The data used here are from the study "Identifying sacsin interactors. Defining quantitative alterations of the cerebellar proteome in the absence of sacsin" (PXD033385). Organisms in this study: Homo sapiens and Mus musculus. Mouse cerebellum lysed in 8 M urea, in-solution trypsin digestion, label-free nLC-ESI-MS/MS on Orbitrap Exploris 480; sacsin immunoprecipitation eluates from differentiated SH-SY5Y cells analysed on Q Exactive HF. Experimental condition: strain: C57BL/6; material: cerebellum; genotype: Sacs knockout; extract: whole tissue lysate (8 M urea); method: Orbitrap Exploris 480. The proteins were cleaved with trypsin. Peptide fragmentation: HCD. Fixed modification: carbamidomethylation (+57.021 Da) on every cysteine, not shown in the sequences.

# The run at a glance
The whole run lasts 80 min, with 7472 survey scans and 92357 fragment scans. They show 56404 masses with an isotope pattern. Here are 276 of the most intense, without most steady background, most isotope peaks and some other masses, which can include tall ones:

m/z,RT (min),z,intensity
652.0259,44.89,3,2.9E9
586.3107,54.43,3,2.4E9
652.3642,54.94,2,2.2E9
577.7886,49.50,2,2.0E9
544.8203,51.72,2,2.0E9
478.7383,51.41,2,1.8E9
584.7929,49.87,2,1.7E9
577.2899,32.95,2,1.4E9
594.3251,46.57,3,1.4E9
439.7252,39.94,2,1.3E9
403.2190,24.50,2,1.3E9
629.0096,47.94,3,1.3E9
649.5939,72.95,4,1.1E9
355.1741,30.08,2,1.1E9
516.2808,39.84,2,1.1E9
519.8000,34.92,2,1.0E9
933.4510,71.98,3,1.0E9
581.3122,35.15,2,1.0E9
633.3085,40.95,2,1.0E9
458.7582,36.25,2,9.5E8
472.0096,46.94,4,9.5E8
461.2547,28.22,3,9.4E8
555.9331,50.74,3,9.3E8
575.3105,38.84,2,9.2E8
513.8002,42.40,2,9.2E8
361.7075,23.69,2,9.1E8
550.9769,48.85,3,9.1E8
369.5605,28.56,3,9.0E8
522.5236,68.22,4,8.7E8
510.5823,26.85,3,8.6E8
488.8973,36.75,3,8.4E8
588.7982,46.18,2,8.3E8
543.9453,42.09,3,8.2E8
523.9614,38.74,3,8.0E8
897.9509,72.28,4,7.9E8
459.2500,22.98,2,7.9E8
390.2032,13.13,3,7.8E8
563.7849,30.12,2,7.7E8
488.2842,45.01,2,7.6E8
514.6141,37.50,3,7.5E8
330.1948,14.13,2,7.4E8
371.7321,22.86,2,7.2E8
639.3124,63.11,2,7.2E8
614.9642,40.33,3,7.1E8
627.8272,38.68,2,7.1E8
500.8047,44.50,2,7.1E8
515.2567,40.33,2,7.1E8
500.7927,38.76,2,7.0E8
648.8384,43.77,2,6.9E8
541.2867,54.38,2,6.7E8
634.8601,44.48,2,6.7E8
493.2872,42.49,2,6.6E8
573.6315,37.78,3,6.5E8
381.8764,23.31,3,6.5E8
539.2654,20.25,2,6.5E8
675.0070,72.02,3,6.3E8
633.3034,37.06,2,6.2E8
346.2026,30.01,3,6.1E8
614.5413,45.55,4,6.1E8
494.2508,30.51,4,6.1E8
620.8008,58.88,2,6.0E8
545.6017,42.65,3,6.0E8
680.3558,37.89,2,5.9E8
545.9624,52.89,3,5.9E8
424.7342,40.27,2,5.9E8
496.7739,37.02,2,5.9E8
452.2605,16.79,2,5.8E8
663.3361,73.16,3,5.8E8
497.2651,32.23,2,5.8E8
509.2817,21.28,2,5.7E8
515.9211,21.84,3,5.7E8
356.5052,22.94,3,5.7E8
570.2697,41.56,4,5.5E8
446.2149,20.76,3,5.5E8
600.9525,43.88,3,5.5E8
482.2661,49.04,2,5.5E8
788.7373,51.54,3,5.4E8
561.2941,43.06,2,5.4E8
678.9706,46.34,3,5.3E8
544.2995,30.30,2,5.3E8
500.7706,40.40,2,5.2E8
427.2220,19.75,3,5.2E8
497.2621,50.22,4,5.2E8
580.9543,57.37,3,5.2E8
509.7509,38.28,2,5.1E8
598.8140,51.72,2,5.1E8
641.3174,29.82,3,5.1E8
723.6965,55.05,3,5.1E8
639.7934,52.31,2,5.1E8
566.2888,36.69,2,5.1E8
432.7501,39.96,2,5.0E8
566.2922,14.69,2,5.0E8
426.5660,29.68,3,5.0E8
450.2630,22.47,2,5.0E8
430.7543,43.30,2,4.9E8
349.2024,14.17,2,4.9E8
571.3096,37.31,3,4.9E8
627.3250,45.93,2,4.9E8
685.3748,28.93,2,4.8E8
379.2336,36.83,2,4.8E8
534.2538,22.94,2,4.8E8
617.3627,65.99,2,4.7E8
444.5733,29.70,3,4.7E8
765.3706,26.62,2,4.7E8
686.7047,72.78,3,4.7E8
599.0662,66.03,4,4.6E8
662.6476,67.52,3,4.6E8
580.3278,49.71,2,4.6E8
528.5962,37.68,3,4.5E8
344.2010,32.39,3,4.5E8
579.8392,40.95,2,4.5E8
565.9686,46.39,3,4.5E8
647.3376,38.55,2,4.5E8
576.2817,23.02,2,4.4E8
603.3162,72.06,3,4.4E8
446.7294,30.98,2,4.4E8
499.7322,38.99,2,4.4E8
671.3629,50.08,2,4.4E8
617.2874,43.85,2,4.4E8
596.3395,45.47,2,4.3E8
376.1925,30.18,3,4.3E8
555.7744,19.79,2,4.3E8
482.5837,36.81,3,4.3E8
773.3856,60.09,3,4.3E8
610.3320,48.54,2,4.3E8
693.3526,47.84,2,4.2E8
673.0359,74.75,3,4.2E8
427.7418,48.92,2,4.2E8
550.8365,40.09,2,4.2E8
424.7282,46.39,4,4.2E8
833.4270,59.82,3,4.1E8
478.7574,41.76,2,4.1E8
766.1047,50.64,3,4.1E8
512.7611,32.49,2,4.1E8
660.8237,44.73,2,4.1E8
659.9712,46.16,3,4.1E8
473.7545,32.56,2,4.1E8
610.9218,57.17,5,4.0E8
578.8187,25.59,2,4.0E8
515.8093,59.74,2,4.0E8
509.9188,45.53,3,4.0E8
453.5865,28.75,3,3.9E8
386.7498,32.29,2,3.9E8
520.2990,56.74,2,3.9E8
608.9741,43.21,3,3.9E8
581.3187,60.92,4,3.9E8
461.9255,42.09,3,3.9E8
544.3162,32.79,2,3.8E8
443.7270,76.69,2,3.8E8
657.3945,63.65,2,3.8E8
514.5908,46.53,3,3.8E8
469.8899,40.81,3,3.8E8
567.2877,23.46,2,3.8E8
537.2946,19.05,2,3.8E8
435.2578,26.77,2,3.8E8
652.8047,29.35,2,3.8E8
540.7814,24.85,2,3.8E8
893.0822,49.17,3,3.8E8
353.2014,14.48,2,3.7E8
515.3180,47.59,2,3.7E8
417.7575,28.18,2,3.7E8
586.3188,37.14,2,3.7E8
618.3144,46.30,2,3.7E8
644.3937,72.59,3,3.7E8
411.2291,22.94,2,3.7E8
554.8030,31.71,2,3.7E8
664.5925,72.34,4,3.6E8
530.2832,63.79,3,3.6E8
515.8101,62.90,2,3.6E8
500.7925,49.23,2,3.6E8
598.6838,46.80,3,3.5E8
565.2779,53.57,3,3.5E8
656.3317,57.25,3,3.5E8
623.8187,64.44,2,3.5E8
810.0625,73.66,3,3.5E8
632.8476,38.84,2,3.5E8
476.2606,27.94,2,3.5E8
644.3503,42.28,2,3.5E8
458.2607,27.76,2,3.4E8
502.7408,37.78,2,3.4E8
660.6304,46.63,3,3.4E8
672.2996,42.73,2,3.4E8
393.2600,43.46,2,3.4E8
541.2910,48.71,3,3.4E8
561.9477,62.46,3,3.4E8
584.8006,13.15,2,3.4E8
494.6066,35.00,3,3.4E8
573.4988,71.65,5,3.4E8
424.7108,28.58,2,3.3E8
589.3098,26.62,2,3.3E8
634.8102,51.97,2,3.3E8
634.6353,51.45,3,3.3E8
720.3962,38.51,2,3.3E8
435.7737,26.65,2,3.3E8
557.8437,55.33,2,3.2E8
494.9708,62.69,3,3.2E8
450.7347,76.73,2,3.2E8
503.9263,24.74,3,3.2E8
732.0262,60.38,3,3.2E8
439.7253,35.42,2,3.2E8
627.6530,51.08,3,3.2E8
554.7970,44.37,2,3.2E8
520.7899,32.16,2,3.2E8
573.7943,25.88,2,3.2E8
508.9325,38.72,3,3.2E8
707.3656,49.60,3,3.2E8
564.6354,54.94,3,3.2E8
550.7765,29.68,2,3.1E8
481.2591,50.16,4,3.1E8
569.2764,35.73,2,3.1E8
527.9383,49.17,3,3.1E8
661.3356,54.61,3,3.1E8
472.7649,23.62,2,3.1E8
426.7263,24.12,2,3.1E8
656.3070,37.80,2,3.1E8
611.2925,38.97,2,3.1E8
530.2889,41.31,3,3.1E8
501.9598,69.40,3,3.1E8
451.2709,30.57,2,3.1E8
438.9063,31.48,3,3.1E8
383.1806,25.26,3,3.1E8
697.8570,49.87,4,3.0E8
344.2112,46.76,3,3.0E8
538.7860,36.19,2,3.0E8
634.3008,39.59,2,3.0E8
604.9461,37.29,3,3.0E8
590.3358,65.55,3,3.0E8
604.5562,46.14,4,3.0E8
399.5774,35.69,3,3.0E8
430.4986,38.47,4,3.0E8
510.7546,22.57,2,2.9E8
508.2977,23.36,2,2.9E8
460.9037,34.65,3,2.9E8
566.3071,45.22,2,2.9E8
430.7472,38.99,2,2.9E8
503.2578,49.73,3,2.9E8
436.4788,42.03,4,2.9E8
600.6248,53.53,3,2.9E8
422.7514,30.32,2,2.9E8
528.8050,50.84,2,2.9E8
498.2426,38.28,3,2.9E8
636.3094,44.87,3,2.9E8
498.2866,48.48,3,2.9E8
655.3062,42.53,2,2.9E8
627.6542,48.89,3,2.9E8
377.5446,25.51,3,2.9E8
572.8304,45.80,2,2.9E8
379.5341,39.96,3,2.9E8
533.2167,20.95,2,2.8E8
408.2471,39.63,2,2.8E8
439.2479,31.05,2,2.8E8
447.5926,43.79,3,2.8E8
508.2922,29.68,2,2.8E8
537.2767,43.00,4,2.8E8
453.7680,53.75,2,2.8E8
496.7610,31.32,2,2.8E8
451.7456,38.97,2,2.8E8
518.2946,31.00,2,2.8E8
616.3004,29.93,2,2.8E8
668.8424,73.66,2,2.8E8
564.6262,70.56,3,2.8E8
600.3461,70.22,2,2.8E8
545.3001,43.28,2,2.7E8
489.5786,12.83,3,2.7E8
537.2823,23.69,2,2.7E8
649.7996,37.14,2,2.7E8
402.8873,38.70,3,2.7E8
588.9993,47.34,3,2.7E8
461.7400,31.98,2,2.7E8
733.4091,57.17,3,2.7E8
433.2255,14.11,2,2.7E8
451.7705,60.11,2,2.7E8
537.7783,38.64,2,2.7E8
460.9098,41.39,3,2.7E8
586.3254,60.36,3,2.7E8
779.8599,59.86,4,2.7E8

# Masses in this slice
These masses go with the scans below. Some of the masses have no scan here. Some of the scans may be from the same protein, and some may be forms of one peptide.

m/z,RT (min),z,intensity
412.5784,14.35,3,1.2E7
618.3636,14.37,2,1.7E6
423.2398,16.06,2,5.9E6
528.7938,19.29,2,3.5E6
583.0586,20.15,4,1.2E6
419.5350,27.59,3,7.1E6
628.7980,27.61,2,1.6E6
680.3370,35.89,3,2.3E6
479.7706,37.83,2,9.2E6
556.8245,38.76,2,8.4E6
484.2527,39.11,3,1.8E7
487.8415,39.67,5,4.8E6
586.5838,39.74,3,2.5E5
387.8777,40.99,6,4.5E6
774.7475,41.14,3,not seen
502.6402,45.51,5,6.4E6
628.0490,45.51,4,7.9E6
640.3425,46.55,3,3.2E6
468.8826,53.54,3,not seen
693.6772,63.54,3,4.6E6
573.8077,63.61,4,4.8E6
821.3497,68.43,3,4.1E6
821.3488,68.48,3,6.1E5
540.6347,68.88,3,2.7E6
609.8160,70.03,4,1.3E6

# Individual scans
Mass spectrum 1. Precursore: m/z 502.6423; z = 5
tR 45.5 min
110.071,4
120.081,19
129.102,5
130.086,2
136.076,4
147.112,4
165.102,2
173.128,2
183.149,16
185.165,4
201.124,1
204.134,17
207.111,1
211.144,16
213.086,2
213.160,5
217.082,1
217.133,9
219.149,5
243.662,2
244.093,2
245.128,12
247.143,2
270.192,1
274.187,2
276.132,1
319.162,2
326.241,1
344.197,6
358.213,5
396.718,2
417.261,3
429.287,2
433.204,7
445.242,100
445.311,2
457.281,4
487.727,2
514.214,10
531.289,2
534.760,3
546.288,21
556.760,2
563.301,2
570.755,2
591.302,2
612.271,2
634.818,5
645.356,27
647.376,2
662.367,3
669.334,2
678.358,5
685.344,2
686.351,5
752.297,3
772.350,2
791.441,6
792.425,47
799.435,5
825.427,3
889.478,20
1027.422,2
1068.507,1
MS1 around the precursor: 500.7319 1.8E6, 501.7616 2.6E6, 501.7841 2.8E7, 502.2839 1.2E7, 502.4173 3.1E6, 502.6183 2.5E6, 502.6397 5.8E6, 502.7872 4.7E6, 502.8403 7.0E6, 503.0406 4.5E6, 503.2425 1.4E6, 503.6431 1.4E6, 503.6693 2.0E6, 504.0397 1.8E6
Likeliest peptide: FQSSHHSTDITSLDQYVERMK (secure)
From: Endoplasmin (Hsp90b1, P08113)
Peak labels: 120.081 [imm F], 514.214 [b9 2+], 634.818 [y10 2+], 129.102 [y1-H2O], 110.071 [imm H], 147.112 [y1], 136.076 [imm Y], 534.760 [y8 2+], 825.427 [y6], 662.367 [y5], 591.302 [y9 2+], 563.301 [y4], 570.755 [b10 2+], 130.086 [y1-NH3], 685.344 [y11 2+], 612.271 [b11-H2O 2+], 1027.422 [b9], 1068.507 [y8], 276.132 [b2]
Likely co-fragmented peptide: LPFVINDGK (2+, m/z 501.78): 204.134 [y2], 211.144 [b2], 319.162 [y3], 358.213 [b3], 433.204 [y4], 457.281 [b4], 546.288 [y5], 645.356 [y6], 792.425 [y7], 799.435 [b7], 889.478 [y8]

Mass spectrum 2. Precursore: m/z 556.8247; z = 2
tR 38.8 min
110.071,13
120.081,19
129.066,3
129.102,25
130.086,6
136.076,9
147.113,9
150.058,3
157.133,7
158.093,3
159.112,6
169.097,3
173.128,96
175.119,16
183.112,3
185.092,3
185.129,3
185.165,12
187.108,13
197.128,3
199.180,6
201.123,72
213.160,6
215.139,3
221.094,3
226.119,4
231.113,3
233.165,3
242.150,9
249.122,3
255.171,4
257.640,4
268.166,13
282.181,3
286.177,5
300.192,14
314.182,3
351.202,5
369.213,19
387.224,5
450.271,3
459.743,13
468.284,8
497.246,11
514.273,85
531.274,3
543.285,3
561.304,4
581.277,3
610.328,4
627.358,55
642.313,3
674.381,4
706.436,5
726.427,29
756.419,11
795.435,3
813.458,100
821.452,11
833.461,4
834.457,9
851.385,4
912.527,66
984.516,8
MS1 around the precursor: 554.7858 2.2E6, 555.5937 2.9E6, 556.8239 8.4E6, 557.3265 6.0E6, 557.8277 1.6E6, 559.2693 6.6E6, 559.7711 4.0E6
Likeliest peptide: SIVSVLPQNR (secure)
From: Secernin-1 (Scrn1, Q9CZC8)
Peak labels: 813.458 [y7], 173.128 [a2], 514.273 [y4], 201.123 [b2], 912.527 [y8], 627.358 [y5], 726.427 [y6], 369.213 [b4-H2O], 175.119 [y1], 300.192 [b3], 268.166 [int(VSV-H2O)], 187.108 [int(VS)], 185.165 [int(IV-CO)], 497.246 [y4-NH3], 468.284 [b5-H2O], 213.160 [int(IV)], 159.112 [int(VS-CO)], 387.224 [b4], 286.177 [int(VSV)], 610.328 [y5-NH3], 226.119 [int(PQ)], 169.097 [int(VS-H2O)], 183.112 [b2-H2O], 282.181 [b3-H2O], 158.093 [y1-NH3], 314.182 [y5 2+]

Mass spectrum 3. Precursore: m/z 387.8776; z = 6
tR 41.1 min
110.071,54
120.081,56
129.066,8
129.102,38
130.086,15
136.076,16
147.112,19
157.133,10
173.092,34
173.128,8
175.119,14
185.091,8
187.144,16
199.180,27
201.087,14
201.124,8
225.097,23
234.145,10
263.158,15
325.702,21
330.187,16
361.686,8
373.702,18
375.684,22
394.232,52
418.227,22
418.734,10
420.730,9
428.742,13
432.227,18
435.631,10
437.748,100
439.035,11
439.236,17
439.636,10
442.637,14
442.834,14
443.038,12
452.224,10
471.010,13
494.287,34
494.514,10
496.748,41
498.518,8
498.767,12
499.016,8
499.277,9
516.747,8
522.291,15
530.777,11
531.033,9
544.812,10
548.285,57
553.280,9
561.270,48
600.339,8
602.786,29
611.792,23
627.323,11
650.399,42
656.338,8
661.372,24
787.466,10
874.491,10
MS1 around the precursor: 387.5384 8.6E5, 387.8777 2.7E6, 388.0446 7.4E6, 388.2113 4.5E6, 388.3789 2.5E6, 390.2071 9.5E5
Likeliest peptide: LAEQHRQIEETLSHFRLSK (probable)
From: Hexokinase-1 (Hk1, P17710)
Peak labels: 437.748 [y7 2+], 120.081 [imm F], 110.071 [imm H], 394.232 [y6 2+], 561.270 [b5-H2O], 650.399 [y5], 129.102 [y1-H2O], 173.092 [int(AE-CO)], 494.287 [y8 2+], 225.097 [int(SH)], 325.702 [y5 2+], 147.112 [y1], 432.227 [b7 2+], 130.086 [y1-NH3], 263.158 [y6 3+], 201.087 [int(AE)], 428.742 [y7-H2O 2+], 787.466 [y6], 874.491 [y7], 157.133 [a2], 544.812 [y9 2+], 234.145 [y2], 600.339 [y10-H2O 2+], 201.124 [int(LS)], 173.128 [int(LS-CO)]

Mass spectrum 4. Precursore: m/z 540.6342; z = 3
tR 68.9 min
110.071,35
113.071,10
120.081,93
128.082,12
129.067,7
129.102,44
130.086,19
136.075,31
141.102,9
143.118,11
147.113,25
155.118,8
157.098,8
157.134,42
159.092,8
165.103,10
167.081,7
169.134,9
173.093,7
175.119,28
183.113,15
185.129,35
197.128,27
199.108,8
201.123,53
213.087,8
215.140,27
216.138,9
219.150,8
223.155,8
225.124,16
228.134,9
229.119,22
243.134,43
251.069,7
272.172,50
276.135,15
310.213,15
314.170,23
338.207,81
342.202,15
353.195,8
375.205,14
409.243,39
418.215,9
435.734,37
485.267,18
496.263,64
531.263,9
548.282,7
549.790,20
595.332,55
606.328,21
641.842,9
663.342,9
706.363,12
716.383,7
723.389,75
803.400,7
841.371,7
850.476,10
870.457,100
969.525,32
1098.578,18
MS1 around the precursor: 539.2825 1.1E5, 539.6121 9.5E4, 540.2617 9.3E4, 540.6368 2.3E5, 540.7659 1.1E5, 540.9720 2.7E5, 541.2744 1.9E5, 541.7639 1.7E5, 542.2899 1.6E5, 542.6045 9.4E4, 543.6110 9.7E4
Likeliest peptide: (-18.01)-ELLALEVFQVSHPR (favoured)
From: Maleylacetoacetate isomerase (Gstz1, Q9WVL0), if the peptide is right
Peak labels: 870.457 [y7], 120.081 [imm F], 338.207 [b3], 723.389 [y6], 496.263 [y4], 595.332 [y5], 201.123 [int(EV-CO)], 272.172 [y2], 243.134 [int(LE)], 157.134 [int(LA-CO)], 409.243 [b4], 435.734 [y7 2+], 110.071 [imm H], 185.129 [int(LA)], 969.525 [y8], 175.119 [y1], 215.140 [int(LE-CO)], 197.128 [a2], 314.170 [int(ALE)], 229.119 [int(EV)], 606.328 [y10 2+], 549.790 [y9 2+], 485.267 [y8 2+], 1098.578 [y9], 225.124 [b2], 276.135 [int(FQ)], 342.202 [int(LEV)], 310.213 [a3], 375.205 [int(VFQ)], 706.363 [y6-NH3], 641.842 [y11 2+], 228.134 [int(QV)], 353.195 [y6-H2O 2+]

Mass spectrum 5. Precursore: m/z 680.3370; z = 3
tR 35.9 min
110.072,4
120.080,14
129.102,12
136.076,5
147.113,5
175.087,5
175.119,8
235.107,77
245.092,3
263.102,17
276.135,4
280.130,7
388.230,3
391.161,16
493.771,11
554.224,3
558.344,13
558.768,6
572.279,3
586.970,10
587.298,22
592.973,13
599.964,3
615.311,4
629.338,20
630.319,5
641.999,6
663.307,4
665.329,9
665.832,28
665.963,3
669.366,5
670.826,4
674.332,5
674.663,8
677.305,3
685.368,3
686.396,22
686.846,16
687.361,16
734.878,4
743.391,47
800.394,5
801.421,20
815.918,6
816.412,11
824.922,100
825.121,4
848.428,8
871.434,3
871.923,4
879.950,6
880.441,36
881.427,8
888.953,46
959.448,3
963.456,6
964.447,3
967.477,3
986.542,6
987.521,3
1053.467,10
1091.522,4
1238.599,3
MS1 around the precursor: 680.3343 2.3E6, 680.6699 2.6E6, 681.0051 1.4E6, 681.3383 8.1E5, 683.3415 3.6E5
Likeliest peptide: DFQYIDRDGKDQGINVR (secure)
From: Epsin-2 (Epn2, Q8CHU3)
Peak labels: 824.922 [y14 2+], 235.107 [a2], 743.391 [y13 2+], 888.953 [y15 2+], 880.441 [y15-NH3 2+], 686.396 [y6], 801.421 [y7], 629.338 [y11 2+], 263.102 [b2], 686.846 [y12 2+], 391.161 [b3], 120.080 [imm F], 592.973 [y15 3+], 816.412 [y14-NH3 2+], 493.771 [y9 2+], 1053.467 [b8], 175.119 [y1], 674.663 [prec-NH3 3+], 879.950 [y15-H2O 2+], 815.918 [y14-H2O 2+], 986.542 [y9], 669.366 [y6-NH3], 136.076 [imm Y], 674.332 [prec-H2O 3+], 734.878 [y13-NH3 2+], 276.135 [int(FQ)], 554.224 [b4], 245.092 [b2-H2O], 388.230 [y3], 677.305 [b11 2+]

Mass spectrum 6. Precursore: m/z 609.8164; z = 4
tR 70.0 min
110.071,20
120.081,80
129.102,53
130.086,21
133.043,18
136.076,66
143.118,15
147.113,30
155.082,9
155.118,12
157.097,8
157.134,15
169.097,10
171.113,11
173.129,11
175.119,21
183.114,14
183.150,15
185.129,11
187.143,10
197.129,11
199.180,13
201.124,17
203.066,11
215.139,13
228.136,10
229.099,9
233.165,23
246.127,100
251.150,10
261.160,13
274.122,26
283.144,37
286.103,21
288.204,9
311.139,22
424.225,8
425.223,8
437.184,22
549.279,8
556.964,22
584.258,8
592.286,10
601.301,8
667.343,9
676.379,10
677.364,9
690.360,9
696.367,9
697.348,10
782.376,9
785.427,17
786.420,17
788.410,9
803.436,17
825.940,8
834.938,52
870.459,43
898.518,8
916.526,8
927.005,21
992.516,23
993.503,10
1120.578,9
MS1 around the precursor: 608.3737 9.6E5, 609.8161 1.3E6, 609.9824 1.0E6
Likeliest peptide: CLYFIAPSGHGLKPLDIEFMK (secure)
From: Septin-7 (Septin7, O55131)
Peak labels: 246.127 [a2], 120.081 [imm F], 136.076 [imm Y], 129.102 [y1-H2O], 834.938 [y15 2+], 870.459 [y16 2+], 283.144 [int(YF-CO)], 147.113 [y1], 274.122 [b2], 992.516 [y8], 233.165 [int(FI-CO)], 556.964 [y15 3+], 311.139 [int(YF)], 437.184 [b3], 927.005 [y17 2+], 130.086 [y1-NH3], 110.071 [imm H], 133.043 [a1], 786.420 [y14 2+], 143.118 [int(GL-CO)], 157.134 [int(IA-CO)], 261.160 [int(FI)], 185.129 [int(IA)], 171.113 [int(GL)], 169.097 [int(AP)], 697.348 [b5], 782.376 [y6], 667.343 [y5], 584.258 [b4], 425.223 [y3], 825.940 [y15-H2O 2+], 424.225 [int(LYF)], 549.279 [int(PSGHGL)]

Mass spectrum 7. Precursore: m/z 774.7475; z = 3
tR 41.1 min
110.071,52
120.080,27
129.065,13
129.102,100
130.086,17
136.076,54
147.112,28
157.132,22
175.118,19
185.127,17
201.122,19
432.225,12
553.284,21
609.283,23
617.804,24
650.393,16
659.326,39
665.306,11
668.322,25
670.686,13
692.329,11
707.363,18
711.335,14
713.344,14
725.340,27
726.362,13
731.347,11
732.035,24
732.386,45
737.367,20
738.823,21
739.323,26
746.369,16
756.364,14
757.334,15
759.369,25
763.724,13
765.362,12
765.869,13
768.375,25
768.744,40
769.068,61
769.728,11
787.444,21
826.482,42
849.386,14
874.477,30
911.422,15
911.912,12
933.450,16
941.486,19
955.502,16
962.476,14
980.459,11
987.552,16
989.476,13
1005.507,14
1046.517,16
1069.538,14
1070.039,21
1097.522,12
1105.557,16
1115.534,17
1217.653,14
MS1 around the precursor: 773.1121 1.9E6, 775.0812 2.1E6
The same neutral mass as scan 3, in a different charge state and at about the same time. The peaks in common include that scan's b7 2+, y1, y5 and y7.
Likeliest peptide: LAEQHRQIEETLSHFRLSK (probable)
From: Hexokinase-1 (Hk1, P17710)
Peak labels: 129.102 [y1-H2O], 769.068 [prec-NH3 3+], 110.071 [imm H], 768.744 [prec-H2O 3+], 659.326 [b11-H2O 2+], 874.477 [y7], 147.112 [y1], 120.080 [imm F], 768.375 [b13 2+], 668.322 [b11 2+], 759.369 [b13-H2O 2+], 617.804 [b10 2+], 609.283 [b10-NH3 2+], 157.132 [a2], 1070.039 [y17 2+ iso1], 553.284 [b9 2+], 787.444 [y6], 185.127 [b2], 130.086 [y1-NH3], 1105.557 [b9], 650.393 [y5], 987.552 [y8], 1069.538 [y17 2+], 1217.653 [y10], 432.225 [b7 2+]

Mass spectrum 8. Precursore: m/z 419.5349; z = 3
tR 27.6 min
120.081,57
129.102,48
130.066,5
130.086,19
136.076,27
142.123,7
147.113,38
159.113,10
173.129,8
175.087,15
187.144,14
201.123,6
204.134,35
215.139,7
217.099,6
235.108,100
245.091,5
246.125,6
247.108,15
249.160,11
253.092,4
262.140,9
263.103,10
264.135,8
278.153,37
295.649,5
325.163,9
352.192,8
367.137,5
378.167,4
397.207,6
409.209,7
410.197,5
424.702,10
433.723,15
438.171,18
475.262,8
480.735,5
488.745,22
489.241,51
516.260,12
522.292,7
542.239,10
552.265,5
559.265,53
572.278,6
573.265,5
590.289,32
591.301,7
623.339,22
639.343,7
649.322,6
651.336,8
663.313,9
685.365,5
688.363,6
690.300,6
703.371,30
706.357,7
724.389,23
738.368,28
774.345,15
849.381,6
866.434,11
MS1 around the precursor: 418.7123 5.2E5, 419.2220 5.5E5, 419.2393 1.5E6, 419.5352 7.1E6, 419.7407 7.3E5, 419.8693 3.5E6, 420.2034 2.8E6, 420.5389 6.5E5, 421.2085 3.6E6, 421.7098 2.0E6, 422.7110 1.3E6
Against scan 5, the neutral mass is about 782.41 Da lighter. Shared peaks include scan 5's b2. Moved by the same mass, divided by the ion's charge: scan 5's y9 to 204.134 (y2 here), y12 2+ to 295.649 (y5 2+ here), y13 2+ to 352.192 (y6 2+ here), y14 2+ to 433.723 (y7 2+ here).
Likeliest peptide: DFQYIDRDGK (secure)
From: Epsin-2 (Epn2, Q8CHU3) (or a close relative)
Peak labels: 235.108 [a2], 120.081 [imm F], 489.241 [y8-NH3 2+], 129.102 [y1-H2O], 147.113 [y1], 204.134 [y2], 590.289 [y5], 703.371 [y6], 136.076 [imm Y], 488.745 [y8-H2O 2+], 130.086 [y1-NH3], 433.723 [y7 2+], 866.434 [y7], 263.103 [b2], 352.192 [y6 2+], 475.262 [y4], 572.278 [y5-H2O], 685.365 [y6-H2O], 295.649 [y5 2+], 245.091 [b2-H2O], 573.265 [y5-NH3]

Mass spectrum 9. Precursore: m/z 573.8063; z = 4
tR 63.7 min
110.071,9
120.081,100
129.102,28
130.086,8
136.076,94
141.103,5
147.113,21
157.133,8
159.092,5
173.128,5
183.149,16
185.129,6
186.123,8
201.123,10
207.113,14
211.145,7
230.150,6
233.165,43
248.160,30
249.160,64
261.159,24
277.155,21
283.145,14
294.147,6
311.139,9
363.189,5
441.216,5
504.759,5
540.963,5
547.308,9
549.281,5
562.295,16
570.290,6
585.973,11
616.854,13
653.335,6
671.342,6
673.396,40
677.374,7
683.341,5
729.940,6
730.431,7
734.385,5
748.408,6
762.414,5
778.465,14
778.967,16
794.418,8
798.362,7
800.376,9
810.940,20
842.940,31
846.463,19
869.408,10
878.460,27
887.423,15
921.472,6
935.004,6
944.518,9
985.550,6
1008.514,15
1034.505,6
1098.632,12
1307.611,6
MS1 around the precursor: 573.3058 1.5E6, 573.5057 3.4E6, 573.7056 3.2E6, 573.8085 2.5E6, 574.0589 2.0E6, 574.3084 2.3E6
Likeliest peptide: LYFIAPSGHGLKPLDIEFM(+15.99)K (secure)
From: Septin-7 (Septin7, O55131)
Peak labels: 120.081 [imm F], 136.076 [imm Y], 249.160 [a2], 233.165 [int(FI-CO)], 842.940 [y15 2+], 129.102 [y1-H2O], 878.460 [y16 2+], 261.159 [int(FI)], 147.113 [y1], 277.155 [b2], 810.940 [y15-CH4SO 2+], 846.463 [y16-CH4SO 2+], 562.295 [y15 3+], 183.149 [int(PL-CO)], 1008.514 [y8], 283.145 [int(YF-CO)], 585.973 [y16 3+], 110.071 [imm H], 311.139 [int(YF)], 157.133 [int(IA-CO)], 130.086 [y1-NH3], 794.418 [y14 2+], 798.362 [y6], 211.145 [int(PL)], 185.129 [int(IA)], 294.147 [y2], 935.004 [y17 2+], 230.150 [y2-CH4SO], 441.216 [y3], 683.341 [y5], 549.281 [int(PSGHGL)], 762.414 [y14-CH4SO 2+], 504.759 [y8 2+]

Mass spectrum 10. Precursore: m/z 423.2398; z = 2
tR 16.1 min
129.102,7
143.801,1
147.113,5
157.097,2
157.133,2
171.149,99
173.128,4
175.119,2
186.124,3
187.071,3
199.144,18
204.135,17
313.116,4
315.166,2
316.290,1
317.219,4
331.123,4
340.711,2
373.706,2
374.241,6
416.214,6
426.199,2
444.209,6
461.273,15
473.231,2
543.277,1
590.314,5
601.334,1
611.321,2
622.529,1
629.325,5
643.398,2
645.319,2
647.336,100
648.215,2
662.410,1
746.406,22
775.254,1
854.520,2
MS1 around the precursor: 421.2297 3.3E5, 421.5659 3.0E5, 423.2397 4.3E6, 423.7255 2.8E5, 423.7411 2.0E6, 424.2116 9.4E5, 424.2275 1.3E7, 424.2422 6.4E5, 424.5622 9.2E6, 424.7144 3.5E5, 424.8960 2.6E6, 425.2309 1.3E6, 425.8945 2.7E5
Likeliest peptide: VVGESGLGK (secure)
From: Septin-7 (Septin7, O55131) (or a close relative)
Peak labels: 647.336 [y7], 171.149 [a2], 746.406 [y8], 199.144 [b2], 204.135 [y2], 461.273 [y5], 129.102 [y1-H2O], 374.241 [y4], 590.314 [y6], 629.325 [y7-H2O], 147.113 [y1], 317.219 [y3], 331.123 [int(GESG)], 186.124 [y2-H2O], 187.071 [int(GE)], 315.166 [y7-H2O 2+], 157.097 [int(VG)], 373.706 [y8 2+]

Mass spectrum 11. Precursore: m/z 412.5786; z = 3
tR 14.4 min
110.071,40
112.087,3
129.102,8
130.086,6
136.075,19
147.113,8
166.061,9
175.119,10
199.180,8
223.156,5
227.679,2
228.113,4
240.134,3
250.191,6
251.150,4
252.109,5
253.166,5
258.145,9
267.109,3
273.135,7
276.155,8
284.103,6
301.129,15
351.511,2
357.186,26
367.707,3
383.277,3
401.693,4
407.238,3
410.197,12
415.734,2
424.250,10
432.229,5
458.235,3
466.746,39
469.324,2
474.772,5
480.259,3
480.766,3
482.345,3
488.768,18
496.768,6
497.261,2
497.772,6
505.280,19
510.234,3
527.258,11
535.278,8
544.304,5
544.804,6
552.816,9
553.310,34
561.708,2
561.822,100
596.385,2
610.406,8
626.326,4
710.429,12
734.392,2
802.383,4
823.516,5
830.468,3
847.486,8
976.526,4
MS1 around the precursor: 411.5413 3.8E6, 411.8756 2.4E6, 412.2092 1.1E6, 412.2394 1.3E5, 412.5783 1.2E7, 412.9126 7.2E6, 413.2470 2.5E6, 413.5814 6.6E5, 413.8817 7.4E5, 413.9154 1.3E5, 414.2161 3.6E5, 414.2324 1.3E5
Likeliest peptide: ILRVQVNHEK (secure)
From: Hexokinase-1 (Hk1, P17710)
Peak labels: 561.822 [y9 2+], 110.071 [imm H], 553.310 [y9-NH3 2+], 505.280 [y8 2+], 527.258 [y4], 552.816 [y9-H2O 2+], 258.145 [y2-H2O], 199.180 [a2], 610.406 [b5], 147.113 [y1], 129.102 [y1-H2O], 276.155 [y2], 130.086 [y1-NH3], 496.768 [y8-NH3 2+], 252.109 [int(NH)], 823.516 [b7], 626.326 [y5], 510.234 [y4-NH3], 267.109 [int(HE)], 112.087 [imm R-NH3], 383.277 [b3], 482.345 [b4]

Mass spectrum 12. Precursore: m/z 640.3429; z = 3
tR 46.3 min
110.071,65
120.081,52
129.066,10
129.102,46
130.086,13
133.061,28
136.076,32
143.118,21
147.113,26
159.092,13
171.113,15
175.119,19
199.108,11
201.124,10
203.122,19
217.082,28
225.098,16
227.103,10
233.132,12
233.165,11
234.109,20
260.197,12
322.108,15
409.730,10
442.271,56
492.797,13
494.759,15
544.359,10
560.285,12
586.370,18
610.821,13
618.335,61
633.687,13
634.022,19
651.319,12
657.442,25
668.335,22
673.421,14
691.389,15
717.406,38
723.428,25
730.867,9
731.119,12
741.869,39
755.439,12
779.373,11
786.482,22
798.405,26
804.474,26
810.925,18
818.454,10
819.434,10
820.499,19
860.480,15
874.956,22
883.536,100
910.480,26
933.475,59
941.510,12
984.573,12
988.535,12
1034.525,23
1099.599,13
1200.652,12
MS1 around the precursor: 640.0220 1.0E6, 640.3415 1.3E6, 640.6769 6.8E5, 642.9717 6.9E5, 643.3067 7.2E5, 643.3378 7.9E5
Likeliest peptide: VAQQCRENIFAIQTLK (probable)
From: Epsin-2 (Epn2, Q8CHU3)
Peak labels: 120.081 [imm F], 129.102 [y1-H2O], 910.480 [y15 2+], 147.113 [y1], 874.956 [y14 2+], 143.118 [a2], 820.499 [y7], 810.925 [y13 2+], 171.113 [b2], 673.421 [y6], 130.086 [y1-NH3], 260.197 [y2]

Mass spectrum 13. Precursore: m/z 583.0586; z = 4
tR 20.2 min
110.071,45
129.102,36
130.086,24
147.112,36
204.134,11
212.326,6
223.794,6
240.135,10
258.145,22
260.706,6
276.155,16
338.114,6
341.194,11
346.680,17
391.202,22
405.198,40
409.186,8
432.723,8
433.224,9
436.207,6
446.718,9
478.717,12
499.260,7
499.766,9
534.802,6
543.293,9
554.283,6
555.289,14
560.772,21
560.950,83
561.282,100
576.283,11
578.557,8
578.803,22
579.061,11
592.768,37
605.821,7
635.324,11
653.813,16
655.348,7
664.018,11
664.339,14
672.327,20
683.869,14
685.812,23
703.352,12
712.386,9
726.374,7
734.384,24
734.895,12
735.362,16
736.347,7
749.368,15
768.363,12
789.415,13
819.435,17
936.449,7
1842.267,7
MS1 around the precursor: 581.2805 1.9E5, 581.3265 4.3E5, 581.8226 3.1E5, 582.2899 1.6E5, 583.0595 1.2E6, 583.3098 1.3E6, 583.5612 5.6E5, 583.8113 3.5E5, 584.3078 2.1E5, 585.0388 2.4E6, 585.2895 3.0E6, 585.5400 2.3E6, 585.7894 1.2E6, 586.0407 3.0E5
Likeliest peptide: TYVRDKPHVNVGTIGHVDHGK (secure)
From: Elongation factor Tu, mitochondrial (Tufm, Q8BFR5)
Peak labels: 110.071 [imm H], 129.102 [y1-H2O], 147.112 [y1], 734.384 [b13 2+], 130.086 [y1-NH3], 578.803 [prec-NH3 4+], 258.145 [int(VGT)], 346.680 [y6 2+], 819.435 [b15 2+], 749.368 [y7], 683.869 [b12 2+], 555.289 [y5], 635.324 [b5], 204.134 [y2], 341.194 [y3], 240.135 [int(VGT-H2O)], 578.557 [prec-H2O 4+], 409.186 [int(GHVD)], 726.374 [y14-H2O 2+], 605.821 [b10 2+], 655.348 [b11 2+], 499.260 [b8 2+]

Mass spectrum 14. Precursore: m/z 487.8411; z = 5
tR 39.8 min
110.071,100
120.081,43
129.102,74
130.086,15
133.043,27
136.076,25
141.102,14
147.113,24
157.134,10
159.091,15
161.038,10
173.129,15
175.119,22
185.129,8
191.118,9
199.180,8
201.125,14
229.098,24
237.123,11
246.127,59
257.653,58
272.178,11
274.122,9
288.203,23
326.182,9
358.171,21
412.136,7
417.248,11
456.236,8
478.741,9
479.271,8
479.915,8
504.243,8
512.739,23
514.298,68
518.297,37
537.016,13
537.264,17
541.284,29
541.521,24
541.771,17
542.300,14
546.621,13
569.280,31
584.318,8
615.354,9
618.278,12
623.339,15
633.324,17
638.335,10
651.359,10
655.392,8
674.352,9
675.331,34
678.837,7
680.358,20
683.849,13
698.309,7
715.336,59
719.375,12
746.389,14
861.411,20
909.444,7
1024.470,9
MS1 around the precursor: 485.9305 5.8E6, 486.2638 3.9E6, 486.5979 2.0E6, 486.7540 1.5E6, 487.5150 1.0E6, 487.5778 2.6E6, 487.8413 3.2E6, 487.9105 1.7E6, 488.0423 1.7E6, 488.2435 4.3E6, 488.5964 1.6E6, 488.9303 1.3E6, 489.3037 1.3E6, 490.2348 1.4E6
Likeliest peptide: CICNHLSLATKLDEEHPELR (secure)
From: Secernin-1 (Scrn1, Q9CZC8)
Peak labels: 110.071 [imm H], 514.298 [y4], 246.127 [a2], 257.653 [y4 2+], 675.331 [y11-NH3 2+], 569.280 [y9 2+], 133.043 [a1], 512.739 [y8 2+], 288.203 [y2], 175.119 [y1], 633.324 [y10 2+], 173.129 [int(LS-CO)], 201.125 [int(LS)], 683.849 [y11 2+], 546.621 [y14 3+], 719.375 [y12 2+], 417.248 [y3], 651.359 [y5], 157.134 [int(LA-CO)], 274.122 [b2], 1024.470 [y8], 326.182 [y5 2+], 479.915 [y12 3+], 456.236 [y11 3+], 584.318 [y15 3+], 185.129 [int(LA)], 412.136 [int(CNH)], 909.444 [y7]
Likely co-fragmented peptide: KIEFPMPNEEAR (3+, m/z 487.58): 504.243 [y4], 518.297 [b4], 615.354 [b5], 715.336 [y6], 746.389 [b6]

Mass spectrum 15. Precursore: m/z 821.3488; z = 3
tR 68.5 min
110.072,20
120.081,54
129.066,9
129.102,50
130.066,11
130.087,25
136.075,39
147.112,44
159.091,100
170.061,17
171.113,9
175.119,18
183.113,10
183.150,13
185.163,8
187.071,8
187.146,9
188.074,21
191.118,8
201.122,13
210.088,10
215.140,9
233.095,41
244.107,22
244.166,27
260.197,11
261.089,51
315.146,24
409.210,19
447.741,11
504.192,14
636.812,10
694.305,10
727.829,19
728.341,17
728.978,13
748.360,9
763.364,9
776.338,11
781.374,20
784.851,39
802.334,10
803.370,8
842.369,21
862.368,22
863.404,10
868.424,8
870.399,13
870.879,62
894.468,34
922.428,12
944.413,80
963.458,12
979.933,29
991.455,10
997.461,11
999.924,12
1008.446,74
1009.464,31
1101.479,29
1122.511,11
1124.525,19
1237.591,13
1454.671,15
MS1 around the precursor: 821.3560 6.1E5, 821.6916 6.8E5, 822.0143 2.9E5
Likeliest peptide: MEWGAFGDNGCLDDIRTDFDK (secure)
From: Hexokinase-1 (Hk1, P17710)
Peak labels: 159.091 [imm W], 944.413 [y16 2+], 1008.446 [y18 2+], 870.879 [y15 2+], 120.081 [imm F], 261.089 [b2], 129.102 [y1-H2O], 147.112 [y1], 233.095 [a2], 784.851 [y13 2+], 894.468 [y7], 979.933 [y17 2+], 1101.479 [y19 2+], 130.087 [y1-NH3], 315.146 [int(WGA)], 862.368 [y15-NH3 2+], 244.107 [int(WG)], 842.369 [y14 2+], 781.374 [y6], 727.829 [y12 2+], 1124.525 [y9], 409.210 [y3], 1454.671 [y12], 504.192 [b4], 1237.591 [y10], 999.924 [y18-NH3 2+], 447.741 [y7 2+], 776.338 [y13-NH3 2+], 763.364 [y6-H2O], 129.066 [int(GA)]

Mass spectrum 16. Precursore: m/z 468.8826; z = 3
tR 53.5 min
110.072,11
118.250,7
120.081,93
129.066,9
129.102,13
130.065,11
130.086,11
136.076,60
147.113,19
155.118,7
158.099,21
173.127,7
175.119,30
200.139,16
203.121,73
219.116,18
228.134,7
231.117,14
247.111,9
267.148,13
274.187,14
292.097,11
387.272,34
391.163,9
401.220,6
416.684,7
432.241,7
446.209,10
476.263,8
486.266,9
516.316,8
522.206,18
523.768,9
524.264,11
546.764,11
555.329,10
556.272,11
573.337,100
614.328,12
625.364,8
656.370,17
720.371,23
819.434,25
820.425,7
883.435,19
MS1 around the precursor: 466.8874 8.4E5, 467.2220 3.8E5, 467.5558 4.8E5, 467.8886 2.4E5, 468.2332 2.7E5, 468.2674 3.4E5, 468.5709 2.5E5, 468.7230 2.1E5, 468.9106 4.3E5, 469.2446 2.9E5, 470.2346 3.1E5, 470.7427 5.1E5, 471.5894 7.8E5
Likeliest peptide: M(+15.99)VSGMYM(+15.99)GELVR (favoured); or MVSGM(+15.99)YM(+15.99)GELVR (outside chance)
From: Hexokinase-1 (Hk1, P17710)
Peak labels, taking the likeliest candidate: 573.337 [y5], 136.076 [imm Y], 387.272 [y3], 175.119 [y1], 819.434 [y7-CH4SO], 720.371 [y6], 883.435 [y7], 522.206 [b5], 219.116 [a2], 656.370 [y6-CH4SO], 274.187 [y2], 555.329 [y5-H2O], 391.163 [b4], 247.111 [b2], 516.316 [y4]

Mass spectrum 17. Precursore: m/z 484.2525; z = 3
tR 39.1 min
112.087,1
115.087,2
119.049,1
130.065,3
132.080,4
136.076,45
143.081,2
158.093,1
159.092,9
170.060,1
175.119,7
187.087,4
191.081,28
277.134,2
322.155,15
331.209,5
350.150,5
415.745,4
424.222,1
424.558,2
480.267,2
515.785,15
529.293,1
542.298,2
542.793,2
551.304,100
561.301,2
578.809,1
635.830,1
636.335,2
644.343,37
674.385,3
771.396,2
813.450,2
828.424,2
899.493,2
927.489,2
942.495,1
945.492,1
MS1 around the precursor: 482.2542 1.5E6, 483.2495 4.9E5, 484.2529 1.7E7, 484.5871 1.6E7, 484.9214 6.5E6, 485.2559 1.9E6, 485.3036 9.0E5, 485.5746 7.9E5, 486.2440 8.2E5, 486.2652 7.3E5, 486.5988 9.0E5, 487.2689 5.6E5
Likeliest peptide: YWAAERITEGVR (secure)
From: Secernin-1 (Scrn1, Q9CZC8)
Peak labels: 551.304 [y10 2+], 136.076 [imm Y], 644.343 [y11 2+], 322.155 [a2], 515.785 [y9 2+], 159.092 [imm W], 175.119 [y1], 350.150 [b2], 331.209 [y3], 415.745 [y7 2+], 674.385 [y6], 480.267 [y8 2+], 813.450 [y7-NH3], 561.301 [y5], 542.793 [y10-NH3 2+], 636.335 [y11-NH3 2+ iso1], 143.081 [int(AA)], 542.298 [y10-H2O 2+], 115.087 [int(AA-CO)], 942.495 [y8-NH3], 158.093 [y1-NH3], 635.830 [y11-NH3 2+], 112.087 [imm R-NH3]

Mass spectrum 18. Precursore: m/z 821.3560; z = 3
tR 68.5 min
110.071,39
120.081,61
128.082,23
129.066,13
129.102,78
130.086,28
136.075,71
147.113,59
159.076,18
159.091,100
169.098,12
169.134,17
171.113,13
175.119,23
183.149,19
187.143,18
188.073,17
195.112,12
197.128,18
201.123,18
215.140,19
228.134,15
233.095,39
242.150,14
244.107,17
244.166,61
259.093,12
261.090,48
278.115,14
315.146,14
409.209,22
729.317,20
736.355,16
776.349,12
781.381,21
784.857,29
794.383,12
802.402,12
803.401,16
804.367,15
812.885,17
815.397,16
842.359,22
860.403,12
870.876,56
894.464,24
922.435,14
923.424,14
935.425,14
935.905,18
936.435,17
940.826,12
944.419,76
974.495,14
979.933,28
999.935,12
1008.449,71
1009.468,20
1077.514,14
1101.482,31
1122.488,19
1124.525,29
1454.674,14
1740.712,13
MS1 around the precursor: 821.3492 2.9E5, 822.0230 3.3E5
Same precursor as scan 15 and at about the same time. Shared peaks include that scan's y12, y13 2+, y14 2+, y15 2+, y16 2+, y17 2+, y18 2+ and y19 2+.
Likeliest peptide: MEWGAFGDNGCLDDIRTDFDK (probable)
From: Hexokinase-1 (Hk1, P17710)
Peak labels: 159.091 [imm W], 129.102 [y1-H2O], 944.419 [y16 2+], 1008.449 [y18 2+], 120.081 [imm F], 147.113 [y1], 870.876 [y15 2+], 261.090 [b2], 233.095 [a2], 1101.482 [y19 2+], 1124.525 [y9], 784.857 [y13 2+], 979.933 [y17 2+], 130.086 [y1-NH3], 894.464 [y7], 409.209 [y3], 842.359 [y14 2+], 781.381 [y6], 935.905 [y16-NH3 2+], 244.107 [int(WG)], 935.425 [y16-H2O 2+], 1454.674 [y12], 315.146 [int(WGA)], 129.066 [int(GA)], 776.349 [y13-NH3 2+], 999.935 [y18-NH3 2+]

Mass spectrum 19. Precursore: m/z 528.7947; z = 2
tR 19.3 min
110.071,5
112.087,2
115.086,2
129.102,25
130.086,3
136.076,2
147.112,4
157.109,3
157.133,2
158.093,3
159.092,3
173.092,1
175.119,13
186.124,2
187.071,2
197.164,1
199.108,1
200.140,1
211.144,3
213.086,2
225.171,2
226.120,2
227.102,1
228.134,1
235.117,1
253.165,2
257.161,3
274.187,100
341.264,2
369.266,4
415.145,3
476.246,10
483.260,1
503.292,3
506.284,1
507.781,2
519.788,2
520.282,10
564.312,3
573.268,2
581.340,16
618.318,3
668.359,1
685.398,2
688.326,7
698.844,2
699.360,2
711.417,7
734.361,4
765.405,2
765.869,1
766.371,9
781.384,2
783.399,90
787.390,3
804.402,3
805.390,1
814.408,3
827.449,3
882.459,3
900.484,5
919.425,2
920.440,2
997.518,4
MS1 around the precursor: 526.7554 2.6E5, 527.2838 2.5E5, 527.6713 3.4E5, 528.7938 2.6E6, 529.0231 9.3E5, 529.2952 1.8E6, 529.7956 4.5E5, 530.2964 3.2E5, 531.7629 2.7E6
Likeliest peptide: RLVPDSDVR (secure)
From: Hexokinase-1 (Hk1, P17710)
Peak labels: 274.187 [y2], 783.399 [b7], 581.340 [b5], 175.119 [y1], 476.246 [y4], 520.282 [prec-NH3 2+], 766.371 [b7-NH3], 688.326 [y6], 900.484 [y8], 157.109 [y1-H2O], 158.093 [y1-NH3], 257.161 [y2-NH3], 415.145 [int(PDSD)], 564.312 [b5-NH3], 787.390 [y7], 253.165 [b2-NH3], 519.788 [prec-H2O 2+], 573.268 [y5-H2O], 112.087 [imm R-NH3], 213.086 [int(PD)], 341.264 [a3]

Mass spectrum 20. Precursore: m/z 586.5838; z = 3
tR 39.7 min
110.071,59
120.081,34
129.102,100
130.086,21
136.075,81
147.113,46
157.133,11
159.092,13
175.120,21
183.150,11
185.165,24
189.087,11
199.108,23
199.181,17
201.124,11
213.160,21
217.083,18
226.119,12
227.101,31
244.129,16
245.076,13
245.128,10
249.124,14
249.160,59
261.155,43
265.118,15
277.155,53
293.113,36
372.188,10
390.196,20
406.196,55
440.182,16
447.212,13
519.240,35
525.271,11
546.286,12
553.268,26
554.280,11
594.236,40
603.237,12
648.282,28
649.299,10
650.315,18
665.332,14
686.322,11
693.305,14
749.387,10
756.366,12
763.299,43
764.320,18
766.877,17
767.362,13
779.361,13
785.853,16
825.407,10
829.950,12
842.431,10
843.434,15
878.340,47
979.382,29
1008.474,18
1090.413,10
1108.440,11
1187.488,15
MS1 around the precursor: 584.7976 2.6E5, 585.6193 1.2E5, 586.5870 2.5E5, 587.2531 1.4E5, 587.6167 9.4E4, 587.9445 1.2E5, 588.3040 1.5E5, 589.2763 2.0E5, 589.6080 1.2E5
Likeliest peptide: IYEFPETDDEEENK (secure)
From: Septin-7 (Septin7, O55131)
Peak labels: 129.102 [y1-H2O], 136.075 [imm Y], 249.160 [a2], 406.196 [b3], 277.155 [b2], 878.340 [y7], 147.113 [y1], 261.155 [y2], 763.299 [y6], 594.236 [y10-H2O 2+], 293.113 [int(YE)], 519.240 [y4], 120.081 [imm F], 227.101 [int(PE)], 979.382 [y8], 648.282 [y5], 553.268 [b4], 199.108 [int(PE-CO)], 130.086 [y1-NH3], 390.196 [y3], 650.315 [b5], 217.083 [int(TD)], 244.129 [y2-NH3], 440.182 [int(YEF)], 265.118 [int(YE-CO)], 245.076 [int(DE)], 779.361 [b6], 603.237 [y10 2+], 189.087 [int(TD-CO)], 525.271 [a4], 1108.440 [y9], 245.128 [int(FP)], 1090.413 [y9-H2O], 372.188 [y3-H2O]

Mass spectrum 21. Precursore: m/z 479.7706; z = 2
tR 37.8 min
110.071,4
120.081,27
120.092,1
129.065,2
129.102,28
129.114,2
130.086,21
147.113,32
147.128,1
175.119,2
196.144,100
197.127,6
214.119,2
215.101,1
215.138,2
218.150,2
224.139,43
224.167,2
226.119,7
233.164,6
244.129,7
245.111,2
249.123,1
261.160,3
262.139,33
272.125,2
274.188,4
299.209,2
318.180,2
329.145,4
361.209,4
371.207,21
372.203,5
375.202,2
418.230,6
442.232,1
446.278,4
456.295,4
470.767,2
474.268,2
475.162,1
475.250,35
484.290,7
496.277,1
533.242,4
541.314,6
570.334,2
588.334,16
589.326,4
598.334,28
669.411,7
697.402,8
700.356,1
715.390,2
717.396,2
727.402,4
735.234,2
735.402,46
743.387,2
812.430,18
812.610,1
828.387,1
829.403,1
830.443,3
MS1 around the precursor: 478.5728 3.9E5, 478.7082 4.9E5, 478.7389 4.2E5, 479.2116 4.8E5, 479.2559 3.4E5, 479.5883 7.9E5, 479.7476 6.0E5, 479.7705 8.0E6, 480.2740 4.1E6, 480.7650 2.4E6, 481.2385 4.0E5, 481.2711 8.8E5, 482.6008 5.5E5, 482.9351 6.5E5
Likeliest peptide: KANVNAVDK (outside chance)
From: Ankyrin repeat domain-containing protein 26 (ANKRD26, Q9UPS8, Homo sapiens), if the peptide is right
Peak labels: 262.139 [y2], 147.113 [y1], 129.102 [y1-H2O], 598.334 [b6], 130.086 [y1-NH3], 812.430 [b8], 697.402 [b7], 669.411 [a7], 244.129 [y2-H2O], 361.209 [y3], 830.443 [y8], 470.767 [prec-H2O 2+], 245.111 [y2-NH3]

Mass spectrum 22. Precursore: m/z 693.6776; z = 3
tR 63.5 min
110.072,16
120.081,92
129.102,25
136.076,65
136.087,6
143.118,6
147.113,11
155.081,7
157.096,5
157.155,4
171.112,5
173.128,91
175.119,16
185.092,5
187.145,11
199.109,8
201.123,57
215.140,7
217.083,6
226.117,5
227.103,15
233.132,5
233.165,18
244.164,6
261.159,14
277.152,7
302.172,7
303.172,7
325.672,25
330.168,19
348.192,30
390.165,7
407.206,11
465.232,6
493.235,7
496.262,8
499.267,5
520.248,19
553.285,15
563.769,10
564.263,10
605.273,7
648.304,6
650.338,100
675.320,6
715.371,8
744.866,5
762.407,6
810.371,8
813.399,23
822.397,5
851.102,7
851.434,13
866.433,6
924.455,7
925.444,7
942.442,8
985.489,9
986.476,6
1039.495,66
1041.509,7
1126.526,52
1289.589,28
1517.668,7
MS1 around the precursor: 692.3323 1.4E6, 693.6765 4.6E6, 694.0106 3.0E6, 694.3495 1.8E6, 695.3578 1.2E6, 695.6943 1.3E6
Likeliest peptide: SLFLTDLYSPEYPGPSHR (secure)
From: Septin-7 (Septin7, O55131)
Peak labels: 650.338 [y6], 120.081 [imm F], 173.128 [a2], 1039.495 [y9], 136.076 [imm Y], 201.123 [b2], 1126.526 [y10], 348.192 [b3], 1289.589 [y11], 325.672 [y6 2+], 813.399 [y7], 330.168 [int(LTD)], 520.248 [y9 2+], 233.165 [int(LF-CO)], 175.119 [y1], 110.072 [imm H], 227.103 [int(PE)], 553.285 [y5], 261.159 [int(LF)], 187.145 [int(LT-CO)], 407.206 [y7 2+], 563.769 [y10 2+], 199.109 [int(PE-CO)], 496.262 [y4], 942.442 [y8], 390.165 [int(PEY)], 155.081 [int(PG)], 215.140 [int(LT)], 217.083 [int(TD)], 157.096 [int(SP-CO)], 185.092 [int(SP)]

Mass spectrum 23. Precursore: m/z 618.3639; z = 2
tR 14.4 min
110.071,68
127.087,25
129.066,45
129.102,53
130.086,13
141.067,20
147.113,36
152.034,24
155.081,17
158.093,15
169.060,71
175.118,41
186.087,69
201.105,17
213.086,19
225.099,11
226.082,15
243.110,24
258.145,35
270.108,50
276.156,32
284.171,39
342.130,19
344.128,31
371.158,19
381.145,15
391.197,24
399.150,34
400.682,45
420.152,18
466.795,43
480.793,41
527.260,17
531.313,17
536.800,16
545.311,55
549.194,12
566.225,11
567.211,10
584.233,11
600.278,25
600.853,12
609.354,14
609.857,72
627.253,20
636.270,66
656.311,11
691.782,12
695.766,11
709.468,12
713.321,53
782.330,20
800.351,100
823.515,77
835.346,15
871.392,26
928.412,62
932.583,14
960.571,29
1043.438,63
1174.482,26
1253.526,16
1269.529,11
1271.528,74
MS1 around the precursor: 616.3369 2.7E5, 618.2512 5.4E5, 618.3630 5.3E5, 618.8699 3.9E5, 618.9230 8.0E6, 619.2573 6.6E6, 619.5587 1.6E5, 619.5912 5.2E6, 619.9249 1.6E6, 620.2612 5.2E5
The same neutral mass as scan 11, in a different charge state and at about the same time. Recurring here: scan 11's b7, y1, y2 and y4.
Likeliest peptide: ILRVQVNHEK (probable)
From: Hexokinase-1 (Hk1, P17710)
Peak labels: 823.515 [b7], 609.857 [prec-NH3 2+], 110.071 [imm H], 545.311 [b9 2+], 129.102 [y1-H2O], 480.793 [b8 2+], 147.113 [y1], 258.145 [y2-H2O], 276.156 [y2], 960.571 [b8], 527.260 [y4], 536.800 [b9-NH3 2+], 609.354 [prec-H2O 2+], 932.583 [a8], 130.086 [y1-NH3], 709.468 [b6]
Likely co-fragmented peptide: GQGPDEPMDGASGENEHK (3+, m/z 618.92): 186.087 [b2], 243.110 [b3], 284.171 [y2], 584.233 [b6], 713.321 [y6], 800.351 [y7], 871.392 [y8], 928.412 [y9], 1043.438 [y10], 1174.482 [y11], 1271.528 [y12]

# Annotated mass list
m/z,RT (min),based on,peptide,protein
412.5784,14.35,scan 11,ILRVQVNHEK,Hk1
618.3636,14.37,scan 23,ILRVQVNHEK,Hk1
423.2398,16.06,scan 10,VVGESGLGK,Septin7 (or a close relative)
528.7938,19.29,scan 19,RLVPDSDVR,Hk1
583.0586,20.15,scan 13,TYVRDKPHVNVGTIGHVDHGK,Tufm
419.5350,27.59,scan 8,DFQYIDRDGK,Epn2 (or a close relative)
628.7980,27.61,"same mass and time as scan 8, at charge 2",DFQYIDRDGK,Epn2 (or a close relative)
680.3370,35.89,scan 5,DFQYIDRDGKDQGINVR,Epn2
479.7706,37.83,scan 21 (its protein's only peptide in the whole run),KANVNAVDK (only a guess),"ANKRD26, if the peptide is right (rests on one peptide)"
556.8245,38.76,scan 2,SIVSVLPQNR,Scrn1
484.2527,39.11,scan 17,YWAAERITEGVR,Scrn1
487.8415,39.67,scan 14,CICNHLSLATKLDEEHPELR,Scrn1
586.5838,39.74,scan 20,IYEFPETDDEEENK,Septin7
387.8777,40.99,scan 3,LAEQHRQIEETLSHFRLSK,Hk1
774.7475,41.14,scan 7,LAEQHRQIEETLSHFRLSK,Hk1
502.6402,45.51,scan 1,FQSSHHSTDITSLDQYVERMK,Hsp90b1
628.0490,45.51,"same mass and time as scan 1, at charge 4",FQSSHHSTDITSLDQYVERMK,Hsp90b1
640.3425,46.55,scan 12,VAQQCRENIFAIQTLK,Epn2
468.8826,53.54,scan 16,M(+15.99)VSGMYM(+15.99)GELVR (site uncertain),Hk1
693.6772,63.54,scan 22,SLFLTDLYSPEYPGPSHR,Septin7
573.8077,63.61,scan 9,LYFIAPSGHGLKPLDIEFM(+15.99)K,Septin7
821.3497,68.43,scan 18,MEWGAFGDNGCLDDIRTDFDK,Hk1
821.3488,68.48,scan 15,MEWGAFGDNGCLDDIRTDFDK,Hk1
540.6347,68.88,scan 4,(-18.01)-ELLALEVFQVSHPR (uncertain),"Gstz1, if the peptide is right"
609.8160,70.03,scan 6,CLYFIAPSGHGLKPLDIEFMK,Septin7

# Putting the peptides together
- Scans 2, 14 and 17: 3 peptides of Secernin-1 (Scrn1, Q9CZC8). These scans cover residues 174-205 and 277-286 of its 414 residues.
- Scans 3, 7, 11, 15, 16, 18, 19 and 23: 5 peptides of Hexokinase-1 (Hk1, P17710). These scans cover residues 148-157, 352-363, 489-497, 519-537 and 763-783 of its 974 residues.
- Scans 5, 8 and 12: 3 peptides of Epsin-2 (Epn2, Q8CHU3). These scans cover residues 92-124 of its 595 residues. 1 of the peptides could also come from a close relative.
- Scans 6, 9, 10, 20 and 22: 5 peptides of Septin-7 (Septin7, O55131). These scans cover residues 54-62, 68-85, 160-180 and 221-234 of its 436 residues. 1 of the peptides could also come from a close relative.